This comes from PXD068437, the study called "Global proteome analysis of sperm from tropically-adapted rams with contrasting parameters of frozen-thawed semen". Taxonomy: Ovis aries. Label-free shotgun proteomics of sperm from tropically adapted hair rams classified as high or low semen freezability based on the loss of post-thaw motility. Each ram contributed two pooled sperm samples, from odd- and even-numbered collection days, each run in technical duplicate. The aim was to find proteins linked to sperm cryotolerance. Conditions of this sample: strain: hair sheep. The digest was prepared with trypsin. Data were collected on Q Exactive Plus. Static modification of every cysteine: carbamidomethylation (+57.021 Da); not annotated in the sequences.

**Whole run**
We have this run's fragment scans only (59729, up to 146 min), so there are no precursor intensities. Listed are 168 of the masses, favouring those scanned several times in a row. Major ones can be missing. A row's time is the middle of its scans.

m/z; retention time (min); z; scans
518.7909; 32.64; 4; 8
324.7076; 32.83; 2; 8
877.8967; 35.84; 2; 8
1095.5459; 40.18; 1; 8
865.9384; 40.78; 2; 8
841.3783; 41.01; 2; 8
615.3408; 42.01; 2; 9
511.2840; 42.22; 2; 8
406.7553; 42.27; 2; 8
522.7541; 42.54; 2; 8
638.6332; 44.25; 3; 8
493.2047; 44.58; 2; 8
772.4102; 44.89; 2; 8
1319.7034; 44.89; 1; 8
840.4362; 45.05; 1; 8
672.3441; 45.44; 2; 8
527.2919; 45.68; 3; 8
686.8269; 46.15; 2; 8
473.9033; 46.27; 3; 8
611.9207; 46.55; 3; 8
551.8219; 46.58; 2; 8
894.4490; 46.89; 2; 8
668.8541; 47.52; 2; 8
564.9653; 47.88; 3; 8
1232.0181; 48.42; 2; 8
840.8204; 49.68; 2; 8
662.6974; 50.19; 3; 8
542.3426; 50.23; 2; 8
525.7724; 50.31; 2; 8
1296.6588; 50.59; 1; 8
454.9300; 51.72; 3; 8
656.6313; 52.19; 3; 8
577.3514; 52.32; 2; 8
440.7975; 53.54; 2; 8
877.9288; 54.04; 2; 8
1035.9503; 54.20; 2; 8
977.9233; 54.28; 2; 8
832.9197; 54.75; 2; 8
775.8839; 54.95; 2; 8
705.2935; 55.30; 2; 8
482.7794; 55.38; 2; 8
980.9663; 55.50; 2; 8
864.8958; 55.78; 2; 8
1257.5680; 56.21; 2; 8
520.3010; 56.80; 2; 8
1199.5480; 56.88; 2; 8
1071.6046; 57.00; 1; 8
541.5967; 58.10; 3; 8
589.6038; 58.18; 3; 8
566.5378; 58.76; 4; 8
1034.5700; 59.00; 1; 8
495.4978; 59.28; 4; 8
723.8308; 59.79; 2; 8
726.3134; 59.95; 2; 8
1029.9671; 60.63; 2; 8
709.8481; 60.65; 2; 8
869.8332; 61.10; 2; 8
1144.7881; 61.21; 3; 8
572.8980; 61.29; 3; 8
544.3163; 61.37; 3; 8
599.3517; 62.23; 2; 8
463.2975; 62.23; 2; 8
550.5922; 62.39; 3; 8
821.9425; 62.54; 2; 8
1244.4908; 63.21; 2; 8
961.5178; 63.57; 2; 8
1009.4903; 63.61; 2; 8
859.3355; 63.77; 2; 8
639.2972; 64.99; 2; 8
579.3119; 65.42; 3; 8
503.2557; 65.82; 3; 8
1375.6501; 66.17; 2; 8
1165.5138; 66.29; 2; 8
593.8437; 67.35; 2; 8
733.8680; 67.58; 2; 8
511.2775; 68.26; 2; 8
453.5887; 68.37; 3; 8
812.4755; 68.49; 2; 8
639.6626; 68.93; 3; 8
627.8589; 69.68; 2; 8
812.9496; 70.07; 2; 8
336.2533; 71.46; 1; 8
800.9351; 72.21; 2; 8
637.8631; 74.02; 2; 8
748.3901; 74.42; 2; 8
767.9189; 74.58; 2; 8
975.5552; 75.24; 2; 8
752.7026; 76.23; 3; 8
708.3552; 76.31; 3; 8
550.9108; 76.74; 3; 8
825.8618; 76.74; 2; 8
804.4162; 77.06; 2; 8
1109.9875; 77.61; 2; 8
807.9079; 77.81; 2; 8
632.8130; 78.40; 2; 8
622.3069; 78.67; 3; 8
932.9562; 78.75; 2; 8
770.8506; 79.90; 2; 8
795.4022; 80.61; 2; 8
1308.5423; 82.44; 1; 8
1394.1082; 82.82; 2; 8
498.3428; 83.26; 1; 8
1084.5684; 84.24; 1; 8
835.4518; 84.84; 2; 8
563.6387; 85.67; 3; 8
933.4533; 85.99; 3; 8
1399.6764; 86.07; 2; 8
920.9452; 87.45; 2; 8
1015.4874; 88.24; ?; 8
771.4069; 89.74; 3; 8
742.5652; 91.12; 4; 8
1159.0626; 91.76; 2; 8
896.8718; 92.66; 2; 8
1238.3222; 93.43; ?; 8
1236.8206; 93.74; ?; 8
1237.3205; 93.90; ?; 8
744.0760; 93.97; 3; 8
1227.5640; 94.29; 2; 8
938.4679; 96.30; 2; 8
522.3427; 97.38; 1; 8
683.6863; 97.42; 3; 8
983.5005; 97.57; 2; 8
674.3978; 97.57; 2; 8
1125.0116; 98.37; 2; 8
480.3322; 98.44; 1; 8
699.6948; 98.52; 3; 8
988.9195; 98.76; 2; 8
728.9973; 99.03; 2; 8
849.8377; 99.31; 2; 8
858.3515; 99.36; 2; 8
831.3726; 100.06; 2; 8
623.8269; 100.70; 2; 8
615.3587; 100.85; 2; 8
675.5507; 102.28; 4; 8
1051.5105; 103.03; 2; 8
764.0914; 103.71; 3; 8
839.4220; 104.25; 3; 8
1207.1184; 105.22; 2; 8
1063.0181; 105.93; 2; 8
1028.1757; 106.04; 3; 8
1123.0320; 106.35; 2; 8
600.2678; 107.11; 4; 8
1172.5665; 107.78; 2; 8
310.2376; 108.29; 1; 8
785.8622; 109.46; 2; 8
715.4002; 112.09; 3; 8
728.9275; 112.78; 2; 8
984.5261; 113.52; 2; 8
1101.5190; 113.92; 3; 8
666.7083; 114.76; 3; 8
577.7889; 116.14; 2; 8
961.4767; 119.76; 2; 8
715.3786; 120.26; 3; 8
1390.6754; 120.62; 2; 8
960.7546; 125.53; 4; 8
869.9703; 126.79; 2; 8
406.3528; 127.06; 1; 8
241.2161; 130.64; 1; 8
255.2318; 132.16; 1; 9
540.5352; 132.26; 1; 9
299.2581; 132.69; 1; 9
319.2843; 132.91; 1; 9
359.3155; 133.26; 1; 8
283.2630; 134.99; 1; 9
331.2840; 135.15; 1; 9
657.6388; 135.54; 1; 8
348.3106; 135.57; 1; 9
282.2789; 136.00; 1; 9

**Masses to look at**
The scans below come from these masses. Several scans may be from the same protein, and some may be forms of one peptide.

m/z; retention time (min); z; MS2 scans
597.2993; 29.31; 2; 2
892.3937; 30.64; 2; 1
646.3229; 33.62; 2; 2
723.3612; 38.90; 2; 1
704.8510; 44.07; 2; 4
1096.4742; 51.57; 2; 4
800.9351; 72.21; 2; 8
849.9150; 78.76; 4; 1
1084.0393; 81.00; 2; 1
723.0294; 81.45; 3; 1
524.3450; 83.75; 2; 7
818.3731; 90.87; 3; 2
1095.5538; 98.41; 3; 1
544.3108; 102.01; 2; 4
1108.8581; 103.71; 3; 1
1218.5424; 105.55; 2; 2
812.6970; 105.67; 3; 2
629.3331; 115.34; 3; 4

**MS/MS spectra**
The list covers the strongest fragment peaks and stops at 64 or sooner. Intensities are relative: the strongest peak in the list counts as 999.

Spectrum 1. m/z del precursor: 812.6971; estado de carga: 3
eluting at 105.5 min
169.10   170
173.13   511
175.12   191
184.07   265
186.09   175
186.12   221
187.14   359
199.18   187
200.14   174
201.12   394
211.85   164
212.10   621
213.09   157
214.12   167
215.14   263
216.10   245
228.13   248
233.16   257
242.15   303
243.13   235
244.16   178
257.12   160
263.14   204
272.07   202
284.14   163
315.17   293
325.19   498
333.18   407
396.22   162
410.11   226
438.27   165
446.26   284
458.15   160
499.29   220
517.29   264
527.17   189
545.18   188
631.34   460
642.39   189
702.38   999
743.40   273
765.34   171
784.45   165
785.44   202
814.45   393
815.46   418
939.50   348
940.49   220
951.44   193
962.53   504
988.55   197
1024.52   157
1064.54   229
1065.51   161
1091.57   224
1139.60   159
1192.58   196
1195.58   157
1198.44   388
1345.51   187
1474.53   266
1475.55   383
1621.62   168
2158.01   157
Interpretation: [Gln->pyro-Glu]-QCWSLEHCNFEFIANALGEK (prob. 0.99)
From: CD59 glycoprotein (JEQ12_006443, A0A6P3YM37)
Fragment assignments: 242.15 (int. ALG); 257.12 (int. ANA); 272.07 (b2); 315.17 (y3-H2O); 333.18 (y3); 446.26 (y4); 458.15 (b3); 499.29 (y5-H2O); 517.29 (y5); 527.17 (b4-H2O); 545.18 (b4); 631.34 (y6); 702.38 (y7); 815.46 (y8); 962.53 (y9); 1091.57 (y10); 1198.44 (b9); 1345.51 (b10); 1621.62 (b12)

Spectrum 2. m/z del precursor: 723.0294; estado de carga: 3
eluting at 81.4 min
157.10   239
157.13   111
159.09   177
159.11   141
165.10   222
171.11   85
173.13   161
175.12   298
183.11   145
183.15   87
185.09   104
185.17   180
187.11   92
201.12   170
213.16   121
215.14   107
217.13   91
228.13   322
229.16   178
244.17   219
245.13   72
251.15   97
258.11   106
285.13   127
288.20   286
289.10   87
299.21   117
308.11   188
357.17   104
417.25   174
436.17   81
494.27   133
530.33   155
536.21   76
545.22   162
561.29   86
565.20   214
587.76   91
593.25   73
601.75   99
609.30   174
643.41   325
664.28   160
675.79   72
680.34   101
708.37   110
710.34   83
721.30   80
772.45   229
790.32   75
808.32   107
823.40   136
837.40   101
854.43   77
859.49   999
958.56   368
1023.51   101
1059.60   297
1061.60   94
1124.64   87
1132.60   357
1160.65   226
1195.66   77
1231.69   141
Interpretation: FCQEVGSQATTVSEILELR (prob. 0.99)
From: Acyl-CoA synthetase bubblegum family member 2 (ACSBG2, A0AC11C767)
Fragment assignments: 157.10 (int. VG); 159.11 (int. VS-CO); 173.13 (int. TV-CO); 175.12 (y1); 183.11 (int. TV-H2O); 187.11 (int. VS); 201.12 (int. TV); 258.11 (int. QE); 288.20 (y2); 289.10 (int. CQ); 308.11 (b2); 357.17 (int. QEV); 417.25 (y3); 436.17 (b3); 530.33 (y4); 565.20 (b4); 643.41 (y5); 664.28 (b5); 721.30 (b6); 772.45 (y6); 790.32 (b7-H2O); 808.32 (b7); 859.49 (y7); 958.56 (y8); 1059.60 (y9); 1160.65 (y10); 1231.69 (y11)

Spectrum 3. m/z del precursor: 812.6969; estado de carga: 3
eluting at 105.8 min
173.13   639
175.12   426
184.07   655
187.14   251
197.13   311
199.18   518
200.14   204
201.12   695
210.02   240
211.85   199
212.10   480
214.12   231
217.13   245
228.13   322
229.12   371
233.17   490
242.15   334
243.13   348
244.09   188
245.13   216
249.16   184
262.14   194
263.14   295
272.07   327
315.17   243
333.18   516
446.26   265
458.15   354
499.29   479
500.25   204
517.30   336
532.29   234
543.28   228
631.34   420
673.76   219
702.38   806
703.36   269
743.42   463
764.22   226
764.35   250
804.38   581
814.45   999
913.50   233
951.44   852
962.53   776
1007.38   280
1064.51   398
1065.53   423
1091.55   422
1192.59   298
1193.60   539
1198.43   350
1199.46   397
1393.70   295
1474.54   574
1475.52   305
Same precursor as scan 1 and at about the same time. Shared peaks include scan 1's b3, b9, y3, y4, y5, y6, y7 and y9.
Interpretation: [Gln->pyro-Glu]-QCWSLEHCNFEFIANALGEK (prob. 0.90)
From: CD59 glycoprotein (JEQ12_006443, A0A6P3YM37)
Fragment assignments: 242.15 (int. ALG); 272.07 (b2); 315.17 (y3-H2O); 333.18 (y3); 446.26 (y4); 458.15 (b3); 499.29 (y5-H2O); 517.30 (y5); 631.34 (y6); 702.38 (y7); 962.53 (y9); 1198.43 (b9); 1474.54 (b11)

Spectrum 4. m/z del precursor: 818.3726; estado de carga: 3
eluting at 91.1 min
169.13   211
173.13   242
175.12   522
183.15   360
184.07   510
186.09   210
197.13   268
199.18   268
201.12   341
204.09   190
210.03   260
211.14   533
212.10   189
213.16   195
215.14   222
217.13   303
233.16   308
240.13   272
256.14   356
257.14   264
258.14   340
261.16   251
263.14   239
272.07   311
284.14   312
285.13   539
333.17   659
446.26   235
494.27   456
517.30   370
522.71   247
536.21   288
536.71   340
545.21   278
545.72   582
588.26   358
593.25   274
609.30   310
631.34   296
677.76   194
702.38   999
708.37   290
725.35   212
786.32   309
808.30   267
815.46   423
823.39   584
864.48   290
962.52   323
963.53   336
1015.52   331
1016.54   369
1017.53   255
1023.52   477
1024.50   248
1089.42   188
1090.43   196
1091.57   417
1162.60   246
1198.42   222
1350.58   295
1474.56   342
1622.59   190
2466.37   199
Against scan 1, this peptide measures about 17.03 Da heavier. Recurring here: scan 1's y3, y4, y5, y6, y7, y8, y9 and y10.
Interpretation: QCWSLEHCNFEFIANALGEK (prob. 0.90)
From: CD59 glycoprotein (JEQ12_006443, A0A6P3YM37)
Fragment assignments: 258.14 (y2-H2O); 272.07 (b2-NH3); 333.17 (y3); 446.26 (y4); 517.30 (y5); 631.34 (y6); 702.38 (y7); 786.32 (b6-H2O); 815.46 (y8); 962.52 (y9); 963.53 (y9 isotope); 1091.57 (y10); 1198.42 (b9-NH3); 1474.56 (b11-NH3)

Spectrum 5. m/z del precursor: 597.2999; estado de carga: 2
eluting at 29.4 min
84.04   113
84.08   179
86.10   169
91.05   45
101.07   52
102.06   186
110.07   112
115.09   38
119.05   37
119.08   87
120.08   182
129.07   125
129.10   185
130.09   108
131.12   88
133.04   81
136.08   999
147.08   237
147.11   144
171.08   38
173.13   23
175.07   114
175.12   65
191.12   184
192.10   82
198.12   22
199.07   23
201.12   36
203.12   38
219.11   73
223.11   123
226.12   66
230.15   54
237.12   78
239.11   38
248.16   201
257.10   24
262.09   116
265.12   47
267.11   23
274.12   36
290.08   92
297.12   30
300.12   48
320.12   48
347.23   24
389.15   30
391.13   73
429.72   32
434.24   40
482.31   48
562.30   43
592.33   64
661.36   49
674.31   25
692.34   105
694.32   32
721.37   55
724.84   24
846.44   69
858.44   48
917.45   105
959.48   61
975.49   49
Interpretation: AFEGQVQTGTR (prob. 0.90)
From: Solute carrier family 2, facilitated glucose transporter member 3 (SLC2A3, P47843)
Fragment assignments: 84.04 (E-H2O immonium); 101.07 (Q immonium); 102.06 (E immonium); 120.08 (F immonium); 175.12 (y1); 191.12 (a2); 219.11 (b2); 434.24 (y4); 562.30 (y5); 661.36 (y6); 846.44 (y8); 975.49 (y9)
Likely interfering peptide: SSYTCEVTHEGSTVTK, 3+, precursor 595.94. Ions: 147.11 (y1); 175.07 (b2); 248.16 (y2); 347.23 (y3); 592.33 (y6); 721.37 (y7); 858.44 (y8); 959.48 (y9)

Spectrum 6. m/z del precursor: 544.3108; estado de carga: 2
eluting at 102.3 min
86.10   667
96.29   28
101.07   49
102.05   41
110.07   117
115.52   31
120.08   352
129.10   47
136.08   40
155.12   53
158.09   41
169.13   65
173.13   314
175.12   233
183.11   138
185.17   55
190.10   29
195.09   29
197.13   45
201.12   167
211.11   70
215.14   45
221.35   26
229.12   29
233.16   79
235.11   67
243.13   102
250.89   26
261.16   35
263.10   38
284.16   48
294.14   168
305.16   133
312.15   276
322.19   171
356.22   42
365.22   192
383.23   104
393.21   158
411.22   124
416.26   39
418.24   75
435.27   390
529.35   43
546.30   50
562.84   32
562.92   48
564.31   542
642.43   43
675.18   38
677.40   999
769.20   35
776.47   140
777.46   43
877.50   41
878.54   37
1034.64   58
Interpretation: [Gln->pyro-Glu]-QVTVLELFR (prob. 0.99)
From: Solute carrier family 2, facilitated glucose transporter member 3 (SLC2A3, P47843)
Fragment assignments: 86.10 (L/I immonium); 101.07 (Q immonium); 102.05 (E immonium); 120.08 (F immonium); 158.09 (y1-NH3); 173.13 (int. VT-CO); 175.12 (y1); 183.11 (a2); 201.12 (int. VT); 211.11 (b2); 215.14 (int. LE-CO); 233.16 (int. LF-CO); 243.13 (int. LE); 261.16 (int. LF); 284.16 (a3); 294.14 (b3-H2O); 305.16 (y2-NH3); 312.15 (b3); 322.19 (y2); 356.22 (int. LEL); 383.23 (a4); 393.21 (b4-H2O); 411.22 (b4); 418.24 (y3-NH3); 435.27 (y3); 546.30 (y4-H2O); 564.31 (y4); 677.40 (y5); 776.47 (y6)

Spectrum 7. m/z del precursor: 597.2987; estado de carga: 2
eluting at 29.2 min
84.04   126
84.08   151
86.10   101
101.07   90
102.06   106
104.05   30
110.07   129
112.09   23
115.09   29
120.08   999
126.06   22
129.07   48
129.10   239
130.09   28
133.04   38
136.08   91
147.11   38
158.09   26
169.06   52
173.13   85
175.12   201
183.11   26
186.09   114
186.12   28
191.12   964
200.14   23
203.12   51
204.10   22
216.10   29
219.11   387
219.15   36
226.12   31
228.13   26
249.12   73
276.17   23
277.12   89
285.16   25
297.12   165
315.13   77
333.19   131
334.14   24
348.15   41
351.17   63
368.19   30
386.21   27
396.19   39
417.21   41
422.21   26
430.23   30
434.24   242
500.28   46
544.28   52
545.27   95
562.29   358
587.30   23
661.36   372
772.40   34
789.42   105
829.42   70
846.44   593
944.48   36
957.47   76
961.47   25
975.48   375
Same precursor as scan 5 and at about the same time. The peaks in common include scan 5's b2, y1, y4, y5, y6, y8 and y9.
Interpretation: AFEGQVQTGTR (prob. 0.99)
From: Solute carrier family 2, facilitated glucose transporter member 3 (SLC2A3, P47843)
Fragment assignments: 84.04 (E-H2O immonium); 101.07 (Q immonium); 102.06 (E immonium); 112.09 (R-NH3 immonium); 120.08 (F immonium); 158.09 (y1-NH3); 175.12 (y1); 186.09 (int. GQ); 191.12 (a2); 200.14 (int. QV-CO); 219.11 (b2); 228.13 (int. QV); 249.12 (int. FE-CO); 276.17 (y2); 277.12 (int. FE); 285.16 (int. GQV); 297.12 (int. EGQ-H2O); 315.13 (int. EGQ); 333.19 (y3); 334.14 (int. FEG); 348.15 (b3); 386.21 (y7-H2O²⁺); 417.21 (y4-NH3); 434.24 (y4); 544.28 (y5-H2O); 545.27 (y5-NH3); 562.29 (y5); 661.36 (y6); 772.40 (y7-NH3); 789.42 (y7); 829.42 (y8-NH3); 846.44 (y8); 957.47 (y9-H2O); 975.48 (y9)

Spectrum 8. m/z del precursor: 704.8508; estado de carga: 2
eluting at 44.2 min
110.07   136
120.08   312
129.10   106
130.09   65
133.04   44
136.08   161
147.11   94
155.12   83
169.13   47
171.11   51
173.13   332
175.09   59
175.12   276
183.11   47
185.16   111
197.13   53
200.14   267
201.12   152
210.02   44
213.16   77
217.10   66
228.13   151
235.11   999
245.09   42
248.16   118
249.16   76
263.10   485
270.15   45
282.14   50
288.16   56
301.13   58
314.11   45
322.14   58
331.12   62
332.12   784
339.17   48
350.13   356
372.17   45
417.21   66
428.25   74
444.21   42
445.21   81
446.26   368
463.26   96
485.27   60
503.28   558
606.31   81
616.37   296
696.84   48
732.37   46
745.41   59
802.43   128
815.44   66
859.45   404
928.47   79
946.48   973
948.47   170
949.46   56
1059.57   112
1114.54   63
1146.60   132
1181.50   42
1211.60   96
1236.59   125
Interpretation: DFSISGGELGPTTK (prob. 0.99)
From: Acyl-CoA synthetase bubblegum family member 2 (ACSBG2, A0AC11C767)
Fragment assignments: 120.08 (F immonium); 129.10 (y1-H2O); 130.09 (y1-NH3); 147.11 (y1); 171.11 (int. LG); 173.13 (int. SI-CO); 183.11 (int. SI-H2O); 201.12 (int. SI); 235.11 (a2); 245.09 (b2-H2O); 248.16 (y2); 263.10 (b2); 270.15 (int. SIS-H2O); 288.16 (int. SIS); 322.14 (a3); 331.12 (int. SGGE); 332.12 (b3-H2O); 350.13 (b3); 428.25 (y4-H2O); 445.21 (b4-H2O); 446.26 (y4); 485.27 (y5-H2O); 503.28 (y5); 616.37 (y6); 745.41 (y7); 802.43 (y8); 859.45 (y9); 928.47 (y10-H2O); 946.48 (y10); 1059.57 (y11); 1146.60 (y12)

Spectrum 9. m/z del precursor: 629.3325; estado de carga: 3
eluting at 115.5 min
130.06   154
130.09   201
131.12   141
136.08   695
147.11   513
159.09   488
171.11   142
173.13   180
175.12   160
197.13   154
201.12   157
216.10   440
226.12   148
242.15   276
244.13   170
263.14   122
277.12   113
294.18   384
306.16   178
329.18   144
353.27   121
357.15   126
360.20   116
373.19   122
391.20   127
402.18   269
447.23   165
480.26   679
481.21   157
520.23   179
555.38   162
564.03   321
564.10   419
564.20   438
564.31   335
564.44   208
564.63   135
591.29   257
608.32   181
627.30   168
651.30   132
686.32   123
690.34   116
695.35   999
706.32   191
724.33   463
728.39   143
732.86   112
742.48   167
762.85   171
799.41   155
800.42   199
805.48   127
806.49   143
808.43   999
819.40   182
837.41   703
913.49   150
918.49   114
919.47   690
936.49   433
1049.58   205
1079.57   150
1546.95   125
Interpretation: DKFEFGILQLSQWFK (prob. 0.99)
From: Prostaglandin reductase 2 (PTGR2, A0AC11BRV9)
Fragment assignments: 130.09 (y1-NH3); 147.11 (y1); 159.09 (W immonium); 171.11 (int. GI); 173.13 (int. LS-CO); 201.12 (int. LS); 216.10 (int. SQ); 226.12 (b2-H2O); 242.15 (int. LQ); 244.13 (b2); 277.12 (int. FE); 294.18 (y2); 329.18 (int. QLS); 373.19 (b3-H2O); 391.20 (b3); 402.18 (int. SQW); 447.23 (int. EFGI); 480.26 (y3); 481.21 (int. FEFG); 520.23 (b4); 591.29 (y4-NH3); 608.32 (y4); 695.35 (y5); 706.32 (b6-H2O); 724.33 (b6); 808.43 (y6); 819.40 (b7-H2O); 837.41 (b7); 918.49 (y7-H2O); 919.47 (y7-NH3); 936.49 (y7); 1049.58 (y8)

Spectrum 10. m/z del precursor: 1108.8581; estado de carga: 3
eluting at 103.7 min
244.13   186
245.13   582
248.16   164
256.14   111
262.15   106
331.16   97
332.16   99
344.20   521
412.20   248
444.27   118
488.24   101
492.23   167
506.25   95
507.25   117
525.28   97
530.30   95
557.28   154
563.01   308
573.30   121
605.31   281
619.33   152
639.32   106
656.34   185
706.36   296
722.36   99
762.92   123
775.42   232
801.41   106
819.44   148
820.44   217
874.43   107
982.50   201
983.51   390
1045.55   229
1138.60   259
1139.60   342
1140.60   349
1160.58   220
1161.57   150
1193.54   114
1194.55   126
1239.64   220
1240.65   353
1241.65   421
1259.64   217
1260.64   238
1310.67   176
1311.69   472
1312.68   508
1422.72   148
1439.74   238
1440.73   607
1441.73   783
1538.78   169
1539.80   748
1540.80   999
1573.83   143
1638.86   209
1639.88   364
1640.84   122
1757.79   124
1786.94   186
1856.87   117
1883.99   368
Interpretation: MNEDTGSDYITPWQLSQVVDGGGVGIIEESK (prob. 0.60) or something unlisted (prob. 0.40)
From: Prostaglandin reductase 2 (PTGR2, A0AC11BRV9), if the peptide is right
Fragment assignments: 492.23 (y4); 605.31 (y5); 775.42 (y7); 1045.55 (y11); 1160.58 (y12); 1241.65 (y13-H2O); 1259.64 (y13); 1260.64 (y13 isotope); 1573.83 (y16)

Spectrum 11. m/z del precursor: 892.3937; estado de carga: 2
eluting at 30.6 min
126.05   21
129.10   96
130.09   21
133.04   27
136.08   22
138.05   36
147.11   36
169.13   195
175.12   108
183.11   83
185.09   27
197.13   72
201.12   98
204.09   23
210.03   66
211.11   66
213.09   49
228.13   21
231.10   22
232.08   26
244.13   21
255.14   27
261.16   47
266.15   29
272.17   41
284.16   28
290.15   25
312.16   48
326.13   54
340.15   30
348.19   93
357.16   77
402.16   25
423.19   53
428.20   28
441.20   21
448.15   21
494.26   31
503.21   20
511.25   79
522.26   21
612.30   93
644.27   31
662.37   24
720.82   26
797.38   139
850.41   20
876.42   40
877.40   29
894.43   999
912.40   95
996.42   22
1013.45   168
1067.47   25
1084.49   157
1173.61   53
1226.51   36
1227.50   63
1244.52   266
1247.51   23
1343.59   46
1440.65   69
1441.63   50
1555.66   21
Interpretation: EVDPVCATDGQTYSNK (prob. 0.99)
From: Uncharacterized protein (A0AC11CI18)
Fragment assignments: 129.10 (y1-H2O); 130.09 (y1-NH3); 133.04 (C(cam) immonium); 136.08 (Y immonium); 147.11 (y1); 169.13 (int. PV-CO); 185.09 (int. DP-CO); 197.13 (int. PV); 201.12 (a2); 211.11 (b2-H2O); 213.09 (int. DP); 232.08 (int. CA); 244.13 (y2-NH3); 261.16 (y2); 312.16 (int. VDP); 326.13 (b3-H2O); 348.19 (y3); 357.16 (int. PVC); 402.16 (int. TDGQ); 423.19 (b4-H2O); 428.20 (int. PVCA); 441.20 (b4); 511.25 (y4); 522.26 (b5-H2O); 612.30 (y5); 644.27 (int. PVCATD); 720.82 (y13²⁺); 797.38 (y7); 912.40 (y8); 996.42 (y9-NH3); 1013.45 (y9); 1067.47 (y10-NH3); 1084.49 (y10); 1226.51 (y11-H2O); 1227.50 (y11-NH3); 1244.52 (y11); 1343.59 (y12); 1440.65 (y13); 1555.66 (y14)

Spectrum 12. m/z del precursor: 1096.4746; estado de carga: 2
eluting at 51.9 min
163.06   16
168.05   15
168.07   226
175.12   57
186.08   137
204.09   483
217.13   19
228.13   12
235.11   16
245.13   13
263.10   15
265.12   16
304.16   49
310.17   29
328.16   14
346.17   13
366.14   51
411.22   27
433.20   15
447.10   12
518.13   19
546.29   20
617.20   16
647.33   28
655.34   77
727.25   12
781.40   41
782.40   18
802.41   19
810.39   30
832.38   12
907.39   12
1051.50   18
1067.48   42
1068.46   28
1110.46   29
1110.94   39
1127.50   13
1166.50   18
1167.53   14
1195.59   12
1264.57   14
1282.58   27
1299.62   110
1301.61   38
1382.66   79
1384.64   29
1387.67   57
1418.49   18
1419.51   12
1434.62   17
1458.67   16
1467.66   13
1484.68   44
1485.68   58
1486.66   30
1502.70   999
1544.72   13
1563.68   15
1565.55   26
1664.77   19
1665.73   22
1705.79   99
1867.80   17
Interpretation: DFLN[Glycan:HexNAc2Hex3]YTLEER (prob. 0.90)
From: Solute carrier family 2, facilitated glucose transporter member 3 (SLC2A3, P47843)
Fragment assignments: 168.07 (HexNAc-2H2O oxonium); 175.12 (y1); 186.08 (HexNAc-H2O oxonium); 204.09 (HexNAc oxonium); 228.13 (int. LN); 235.11 (a2); 263.10 (b2); 265.12 (int. YT); 304.16 (y2); 366.14 (HexHexNAc oxonium); 433.20 (y3); 546.29 (y4); 647.33 (y5); 810.39 (y6); 1299.62 (Y0); 1502.70 (Y1); 1705.79 (Y2); 1867.80 (Y3)

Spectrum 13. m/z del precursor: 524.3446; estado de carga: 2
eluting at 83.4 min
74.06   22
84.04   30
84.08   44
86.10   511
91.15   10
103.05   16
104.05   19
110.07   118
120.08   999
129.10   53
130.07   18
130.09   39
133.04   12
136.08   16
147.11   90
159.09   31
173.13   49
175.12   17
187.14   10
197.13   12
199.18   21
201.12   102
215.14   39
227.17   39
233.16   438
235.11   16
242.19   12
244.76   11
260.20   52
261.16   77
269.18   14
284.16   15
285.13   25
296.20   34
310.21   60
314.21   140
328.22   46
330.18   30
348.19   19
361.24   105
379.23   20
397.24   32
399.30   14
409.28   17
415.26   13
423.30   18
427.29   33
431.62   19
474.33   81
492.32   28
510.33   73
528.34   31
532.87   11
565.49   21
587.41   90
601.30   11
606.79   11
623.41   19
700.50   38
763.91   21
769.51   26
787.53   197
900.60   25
Interpretation: FLSILLTLK (prob. 0.99)
From: Acyl-CoA synthetase bubblegum family member 2 (ACSBG2, A0AC11C767)
Fragment assignments: 74.06 (T immonium); 84.08 (K-NH3 immonium); 86.10 (L/I immonium); 120.08 (F immonium); 129.10 (y1-H2O); 130.09 (y1-NH3); 147.11 (y1); 173.13 (int. LS-CO); 187.14 (int. LT-CO); 197.13 (int. LT-H2O); 199.18 (int. IL-CO); 201.12 (int. LS); 215.14 (int. LT); 227.17 (int. IL); 233.16 (a2); 242.19 (y2-H2O); 260.20 (y2); 261.16 (b2); 296.20 (int. LSI-H2O); 310.21 (int. LLT-H2O); 314.21 (int. LSI); 328.22 (int. LLT); 330.18 (b3-H2O); 348.19 (b3); 361.24 (y3); 427.29 (int. LSIL); 474.33 (y4); 587.41 (y5); 700.50 (y6); 769.51 (y7-H2O); 787.53 (y7); 900.60 (y8)

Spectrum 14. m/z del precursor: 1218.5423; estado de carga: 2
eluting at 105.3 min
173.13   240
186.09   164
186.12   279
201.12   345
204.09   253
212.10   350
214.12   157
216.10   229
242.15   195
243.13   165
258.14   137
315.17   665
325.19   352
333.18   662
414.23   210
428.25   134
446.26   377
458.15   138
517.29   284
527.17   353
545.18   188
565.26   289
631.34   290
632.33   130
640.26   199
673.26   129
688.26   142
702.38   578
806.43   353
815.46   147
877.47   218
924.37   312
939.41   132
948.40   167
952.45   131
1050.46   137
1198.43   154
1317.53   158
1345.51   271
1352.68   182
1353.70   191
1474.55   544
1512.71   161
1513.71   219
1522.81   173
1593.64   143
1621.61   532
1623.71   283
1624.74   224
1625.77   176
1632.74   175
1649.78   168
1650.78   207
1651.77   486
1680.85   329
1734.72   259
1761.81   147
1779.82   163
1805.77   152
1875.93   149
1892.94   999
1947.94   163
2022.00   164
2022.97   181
The same neutral mass as scan 1, at another charge and at about the same time. Recurring here: scan 1's b10, b12, y3, y4, y5, y6, y7 and y8.
Interpretation: [Gln->pyro-Glu]-QCWSLEHCNFEFIANALGEK (prob. 0.99)
From: CD59 glycoprotein (JEQ12_006443, A0A6P3YM37)
Fragment assignments: 173.13 (int. SL-CO); 186.09 (int. AN); 201.12 (int. SL); 242.15 (int. ALG); 243.13 (int. LE); 258.14 (y2-H2O); 315.17 (y3-H2O); 333.18 (y3); 428.25 (y4-H2O); 446.26 (y4); 458.15 (b3); 517.29 (y5); 527.17 (b4-H2O); 545.18 (b4); 631.34 (y6); 640.26 (b5-H2O); 673.26 (b10²⁺); 702.38 (y7); 815.46 (y8); 924.37 (b7); 1198.43 (b9); 1345.51 (b10); 1352.68 (y12); 1474.55 (b11); 1512.71 (y13); 1513.71 (y13 isotope); 1621.61 (b12); 1632.74 (y14-NH3); 1649.78 (y14); 1650.78 (y14 isotope); 1734.72 (b13)

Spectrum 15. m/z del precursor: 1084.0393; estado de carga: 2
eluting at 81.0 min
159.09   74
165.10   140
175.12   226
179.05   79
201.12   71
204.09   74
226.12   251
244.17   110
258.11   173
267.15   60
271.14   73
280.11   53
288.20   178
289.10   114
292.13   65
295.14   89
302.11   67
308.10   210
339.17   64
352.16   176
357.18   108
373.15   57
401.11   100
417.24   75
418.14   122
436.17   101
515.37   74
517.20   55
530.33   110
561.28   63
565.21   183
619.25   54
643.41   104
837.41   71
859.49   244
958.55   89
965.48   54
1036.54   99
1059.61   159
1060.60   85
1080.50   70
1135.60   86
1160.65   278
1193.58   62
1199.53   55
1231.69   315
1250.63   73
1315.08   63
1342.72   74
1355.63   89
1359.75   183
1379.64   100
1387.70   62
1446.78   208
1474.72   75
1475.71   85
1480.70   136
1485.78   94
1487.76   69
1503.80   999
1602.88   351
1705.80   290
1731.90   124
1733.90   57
The same neutral mass as scan 2, at another charge and at about the same time. The peaks in common include scan 2's y3, y4, y5, y7, y8, y9, y10 and y11.
Interpretation: FCQEVGSQATTVSEILELR (prob. 0.99)
From: Acyl-CoA synthetase bubblegum family member 2 (ACSBG2, A0AC11C767)
Fragment assignments: 175.12 (y1); 201.12 (int. TV); 258.11 (int. QE); 280.11 (a2); 288.20 (y2); 289.10 (int. CQ); 308.10 (b2); 339.17 (int. QEV-H2O); 357.18 (int. QEV); 417.24 (y3); 418.14 (int. CQE); 436.17 (b3); 517.20 (int. CQEV); 530.33 (y4); 565.21 (b4); 643.41 (y5); 859.49 (y7); 958.55 (y8); 1059.61 (y9); 1160.65 (y10); 1231.69 (y11); 1342.72 (y12-NH3); 1359.75 (y12); 1446.78 (y13); 1485.78 (y14-H2O); 1503.80 (y14); 1602.88 (y15); 1731.90 (y16)

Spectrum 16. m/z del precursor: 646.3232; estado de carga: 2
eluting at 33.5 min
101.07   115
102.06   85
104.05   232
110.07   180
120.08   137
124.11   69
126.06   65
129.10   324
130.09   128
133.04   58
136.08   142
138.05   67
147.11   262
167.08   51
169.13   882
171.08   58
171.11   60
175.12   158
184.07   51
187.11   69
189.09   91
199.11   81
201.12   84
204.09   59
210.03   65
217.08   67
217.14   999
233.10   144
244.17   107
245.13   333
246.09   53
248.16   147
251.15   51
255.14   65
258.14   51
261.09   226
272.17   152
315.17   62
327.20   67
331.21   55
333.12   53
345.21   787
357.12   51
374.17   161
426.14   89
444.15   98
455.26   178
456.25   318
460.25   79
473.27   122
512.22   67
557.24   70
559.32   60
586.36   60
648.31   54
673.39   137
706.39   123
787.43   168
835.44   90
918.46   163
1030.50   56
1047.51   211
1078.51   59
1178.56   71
Interpretation: IMEMNSIQPTK (prob. 0.99)
From: Solute carrier family 2, facilitated glucose transporter member 3 (SLC2A3, P47843)
Fragment assignments: 101.07 (Q immonium); 102.06 (E immonium); 104.05 (M immonium); 129.10 (y1-H2O); 130.09 (y1-NH3); 147.11 (y1); 171.11 (int. PT-CO); 199.11 (int. PT); 201.12 (int. SI); 217.14 (a2); 233.10 (int. ME-CO); 245.13 (b2); 246.09 (int. MN); 248.16 (y2); 261.09 (int. ME); 315.17 (int. NSI); 327.20 (y3-H2O); 333.12 (int. MNS); 345.21 (y3); 374.17 (b3); 455.26 (y4-H2O); 456.25 (y4-NH3); 473.27 (y4); 586.36 (y5); 673.39 (y6); 787.43 (y7); 918.46 (y8); 1030.50 (y9-NH3); 1047.51 (y9); 1178.56 (y10)

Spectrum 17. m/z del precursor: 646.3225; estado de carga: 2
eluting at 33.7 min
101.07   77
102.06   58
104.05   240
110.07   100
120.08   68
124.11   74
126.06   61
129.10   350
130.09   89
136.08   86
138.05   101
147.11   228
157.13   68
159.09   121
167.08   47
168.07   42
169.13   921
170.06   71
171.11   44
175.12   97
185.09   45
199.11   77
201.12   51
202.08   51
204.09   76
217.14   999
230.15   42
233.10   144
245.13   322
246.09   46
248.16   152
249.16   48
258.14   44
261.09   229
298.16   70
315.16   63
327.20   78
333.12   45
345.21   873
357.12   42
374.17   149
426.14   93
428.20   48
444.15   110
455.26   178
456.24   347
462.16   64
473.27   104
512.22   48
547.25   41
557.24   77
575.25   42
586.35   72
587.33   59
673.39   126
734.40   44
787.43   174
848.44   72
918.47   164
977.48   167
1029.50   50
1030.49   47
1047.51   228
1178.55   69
Same precursor as scan 16 and at about the same time. Recurring here: that scan's y3, y4, y5, y6, y7, y8, y9 and y10.
Interpretation: IMEMNSIQPTK (prob. 0.99)
From: Solute carrier family 2, facilitated glucose transporter member 3 (SLC2A3, P47843)
Fragment assignments: 101.07 (Q immonium); 102.06 (E immonium); 104.05 (M immonium); 129.10 (y1-H2O); 130.09 (y1-NH3); 147.11 (y1); 171.11 (int. PT-CO); 199.11 (int. PT); 201.12 (int. SI); 202.08 (int. NS); 217.14 (a2); 230.15 (y2-H2O); 233.10 (int. ME-CO); 245.13 (b2); 246.09 (int. MN); 248.16 (y2); 261.09 (int. ME); 315.16 (int. NSI); 327.20 (y3-H2O); 333.12 (int. MNS); 345.21 (y3); 374.17 (b3); 455.26 (y4-H2O); 456.24 (y4-NH3); 462.16 (int. EMNS); 473.27 (y4); 586.35 (y5); 673.39 (y6); 787.43 (y7); 918.47 (y8); 1029.50 (y9-H2O); 1030.49 (y9-NH3); 1047.51 (y9); 1178.55 (y10)

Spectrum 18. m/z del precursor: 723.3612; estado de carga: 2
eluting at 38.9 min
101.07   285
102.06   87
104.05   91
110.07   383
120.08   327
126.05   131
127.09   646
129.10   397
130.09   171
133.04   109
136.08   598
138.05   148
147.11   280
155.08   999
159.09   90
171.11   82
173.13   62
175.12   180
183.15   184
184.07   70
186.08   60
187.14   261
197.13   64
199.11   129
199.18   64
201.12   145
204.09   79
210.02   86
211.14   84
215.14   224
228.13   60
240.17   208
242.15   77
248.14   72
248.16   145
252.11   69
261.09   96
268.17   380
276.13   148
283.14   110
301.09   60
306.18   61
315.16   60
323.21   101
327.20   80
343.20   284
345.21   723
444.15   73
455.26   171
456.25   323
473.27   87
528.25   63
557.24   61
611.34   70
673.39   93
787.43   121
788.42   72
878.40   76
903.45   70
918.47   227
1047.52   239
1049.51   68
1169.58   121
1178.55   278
Against scan 16, this peptide measures about 154.08 Da heavier. Shared peaks include scan 16's y2, y3, y4, y6, y7, y8, y9 and y10. Moved by the same mass: that scan's b3 to 528.25 (b5 here).
Interpretation: GPIMEMNSIQPTK (prob. 0.99)
From: Solute carrier family 2, facilitated glucose transporter member 3 (SLC2A3, P47843)
Fragment assignments: 101.07 (Q immonium); 102.06 (E immonium); 104.05 (M immonium); 127.09 (a2); 129.10 (y1-H2O); 130.09 (y1-NH3); 147.11 (y1); 155.08 (b2); 171.11 (int. PT-CO); 173.13 (int. SI-CO); 183.15 (int. PI-CO); 199.11 (int. PT); 201.12 (int. SI); 211.14 (int. PI); 240.17 (a3); 242.15 (int. IQ); 248.16 (y2); 261.09 (int. ME); 268.17 (b3); 315.16 (int. NSI); 327.20 (y3-H2O); 345.21 (y3); 455.26 (y4-H2O); 456.25 (y4-NH3); 473.27 (y4); 528.25 (b5); 673.39 (y6); 787.43 (y7); 918.47 (y8); 1047.52 (y9); 1178.55 (y10)

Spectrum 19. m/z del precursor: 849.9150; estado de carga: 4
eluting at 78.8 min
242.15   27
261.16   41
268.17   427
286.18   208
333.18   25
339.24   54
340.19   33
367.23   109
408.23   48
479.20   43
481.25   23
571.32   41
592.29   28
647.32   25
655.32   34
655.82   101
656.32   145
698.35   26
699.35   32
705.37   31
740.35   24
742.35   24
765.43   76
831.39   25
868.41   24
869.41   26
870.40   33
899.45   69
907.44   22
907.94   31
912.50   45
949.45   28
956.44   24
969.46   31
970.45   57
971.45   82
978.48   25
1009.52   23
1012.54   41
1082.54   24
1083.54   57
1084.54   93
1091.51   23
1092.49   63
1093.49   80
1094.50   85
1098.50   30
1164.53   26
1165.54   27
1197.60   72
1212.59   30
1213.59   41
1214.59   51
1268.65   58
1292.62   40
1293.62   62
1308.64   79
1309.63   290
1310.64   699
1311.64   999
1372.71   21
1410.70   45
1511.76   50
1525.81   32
Interpretation: GHITAGSNQTMVVSGAAGACGSLAGQIGHLLGCSR selected as M+1 (prob. 0.90)
From: Prostaglandin reductase 2 (PTGR2, A0AC11BRV9)
Fragment assignments: 479.20 (y4); 592.29 (y5); 705.37 (y6); 899.45 (y8); 907.44 (y18²⁺); 907.94 (y18²⁺ isotope); 949.45 (b10-H2O); 969.46 (y20-H2O²⁺); 978.48 (y20²⁺); 1012.54 (y9); 1091.51 (b24-NH3²⁺); 1098.50 (b11); 1197.60 (y11); 1268.65 (y12); 1511.76 (b16); 1525.81 (y15)

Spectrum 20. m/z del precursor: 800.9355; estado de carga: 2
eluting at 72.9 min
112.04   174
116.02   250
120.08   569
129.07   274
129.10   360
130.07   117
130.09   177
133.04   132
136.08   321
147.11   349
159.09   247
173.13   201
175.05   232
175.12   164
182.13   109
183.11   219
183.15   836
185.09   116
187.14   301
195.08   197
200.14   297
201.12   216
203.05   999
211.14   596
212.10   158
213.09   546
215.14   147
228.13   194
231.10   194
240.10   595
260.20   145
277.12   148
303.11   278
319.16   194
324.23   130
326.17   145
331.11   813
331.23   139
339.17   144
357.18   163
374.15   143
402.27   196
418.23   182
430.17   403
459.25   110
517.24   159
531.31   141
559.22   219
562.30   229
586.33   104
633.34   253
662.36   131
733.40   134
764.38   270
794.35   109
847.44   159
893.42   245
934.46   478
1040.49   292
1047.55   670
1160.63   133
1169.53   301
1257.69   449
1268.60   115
Interpretation: ETIPIISNAMLVGDK (prob. 0.99)
From: Acyl-CoA synthetase bubblegum family member 2 (ACSBG2, A0AC11C767)
Fragment assignments: 129.10 (y1-H2O); 130.09 (y1-NH3); 147.11 (y1); 213.09 (b2-H2O); 231.10 (b2); 319.16 (y3); 324.23 (int. IPI); 326.17 (b3-H2O); 418.23 (y4); 531.31 (y5); 662.36 (y6); 733.40 (y7); 847.44 (y8); 934.46 (y9); 1047.55 (y10); 1160.63 (y11); 1257.69 (y12)

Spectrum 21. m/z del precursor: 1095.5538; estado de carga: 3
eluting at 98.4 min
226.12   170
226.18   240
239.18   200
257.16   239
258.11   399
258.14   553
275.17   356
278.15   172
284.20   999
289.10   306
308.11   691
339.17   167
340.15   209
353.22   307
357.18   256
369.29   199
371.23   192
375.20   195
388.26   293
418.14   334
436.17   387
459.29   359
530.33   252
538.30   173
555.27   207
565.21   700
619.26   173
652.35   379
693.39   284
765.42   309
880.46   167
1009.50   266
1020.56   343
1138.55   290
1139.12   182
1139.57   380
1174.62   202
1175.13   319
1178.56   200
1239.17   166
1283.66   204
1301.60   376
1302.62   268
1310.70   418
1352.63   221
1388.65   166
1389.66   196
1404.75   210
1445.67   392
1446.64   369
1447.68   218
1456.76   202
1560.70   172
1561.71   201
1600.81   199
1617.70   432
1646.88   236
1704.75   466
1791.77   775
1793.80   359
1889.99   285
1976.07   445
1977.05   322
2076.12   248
Interpretation: FCQEVGSQATTVSEILELRDPMVYAAIQK selected as M+1 (prob. 0.99)
From: Acyl-CoA synthetase bubblegum family member 2 (ACSBG2, A0AC11C767)
Fragment assignments: 257.16 (y2-H2O); 258.14 (y2-NH3); 275.17 (y2); 308.11 (b2); 339.17 (int. QEV-H2O); 357.18 (int. QEV); 371.23 (y3-NH3); 388.26 (y3); 418.14 (int. CQE); 436.17 (b3); 459.29 (y4); 530.33 (y5); 565.21 (b4); 693.39 (y6); 1020.56 (y9); 1139.12 (y20²⁺); 1174.62 (y21²⁺); 1175.13 (y21²⁺ isotope); 1310.70 (y24²⁺); 1404.75 (y12); 1646.88 (y14); 1976.07 (y17)

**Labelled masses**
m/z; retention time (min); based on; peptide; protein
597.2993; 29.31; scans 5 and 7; AFEGQVQTGTR; SLC2A3
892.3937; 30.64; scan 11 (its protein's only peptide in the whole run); EVDPVCATDGQTYSNK; Uncharacterized protein (A0AC11CI18) (rests on one peptide)
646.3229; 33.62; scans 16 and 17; IMEMNSIQPTK; SLC2A3
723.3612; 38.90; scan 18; GPIMEMNSIQPTK; SLC2A3
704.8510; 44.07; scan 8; DFSISGGELGPTTK; ACSBG2
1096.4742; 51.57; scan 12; DFLN[Glycan:HexNAc2Hex3]YTLEER; SLC2A3
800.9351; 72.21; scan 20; ETIPIISNAMLVGDK; ACSBG2
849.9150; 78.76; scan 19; GHITAGSNQTMVVSGAAGACGSLAGQIGHLLGCSR selected as M+1; PTGR2
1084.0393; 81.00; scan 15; FCQEVGSQATTVSEILELR; ACSBG2
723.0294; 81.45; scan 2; FCQEVGSQATTVSEILELR; ACSBG2
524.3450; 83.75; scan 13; FLSILLTLK; ACSBG2
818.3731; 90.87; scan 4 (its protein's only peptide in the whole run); QCWSLEHCNFEFIANALGEK; CD59 glycoprotein (A0A6P3YM37) (rests on one peptide)
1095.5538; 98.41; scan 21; FCQEVGSQATTVSEILELRDPMVYAAIQK selected as M+1; ACSBG2
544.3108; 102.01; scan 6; [Gln->pyro-Glu]-QVTVLELFR; SLC2A3
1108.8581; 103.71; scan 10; MNEDTGSDYITPWQLSQVVDGGGVGIIEESK (uncertain); PTGR2, if the peptide is right
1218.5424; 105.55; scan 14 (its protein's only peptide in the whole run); [Gln->pyro-Glu]-QCWSLEHCNFEFIANALGEK; CD59 glycoprotein (A0A6P3YM37) (rests on one peptide)
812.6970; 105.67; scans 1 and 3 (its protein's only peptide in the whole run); [Gln->pyro-Glu]-QCWSLEHCNFEFIANALGEK; CD59 glycoprotein (A0A6P3YM37) (rests on one peptide)
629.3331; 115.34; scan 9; DKFEFGILQLSQWFK; PTGR2

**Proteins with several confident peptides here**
- Scans 2, 8, 13, 15, 20 and 21: 5 peptides of Acyl-CoA synthetase bubblegum family member 2 (ACSBG2, A0AC11C767). These scans cover residues 541-555, 558-566, 587-615 and 640-653 of its 672 residues.
- Scans 5, 6, 7, 12, 16, 17 and 18: 5 peptides of Solute carrier family 2, facilitated glucose transporter member 3 (SLC2A3, P47843). These scans cover residues 40-49, 254-262, 464-474 and 478-490 of its 494 residues.
- Scans 9 and 19: 2 peptides of Prostaglandin reductase 2 (PTGR2, A0AC11BRV9). These scans cover residues 148-182 and 295-309 of its 352 residues. Scan 10 may belong here too.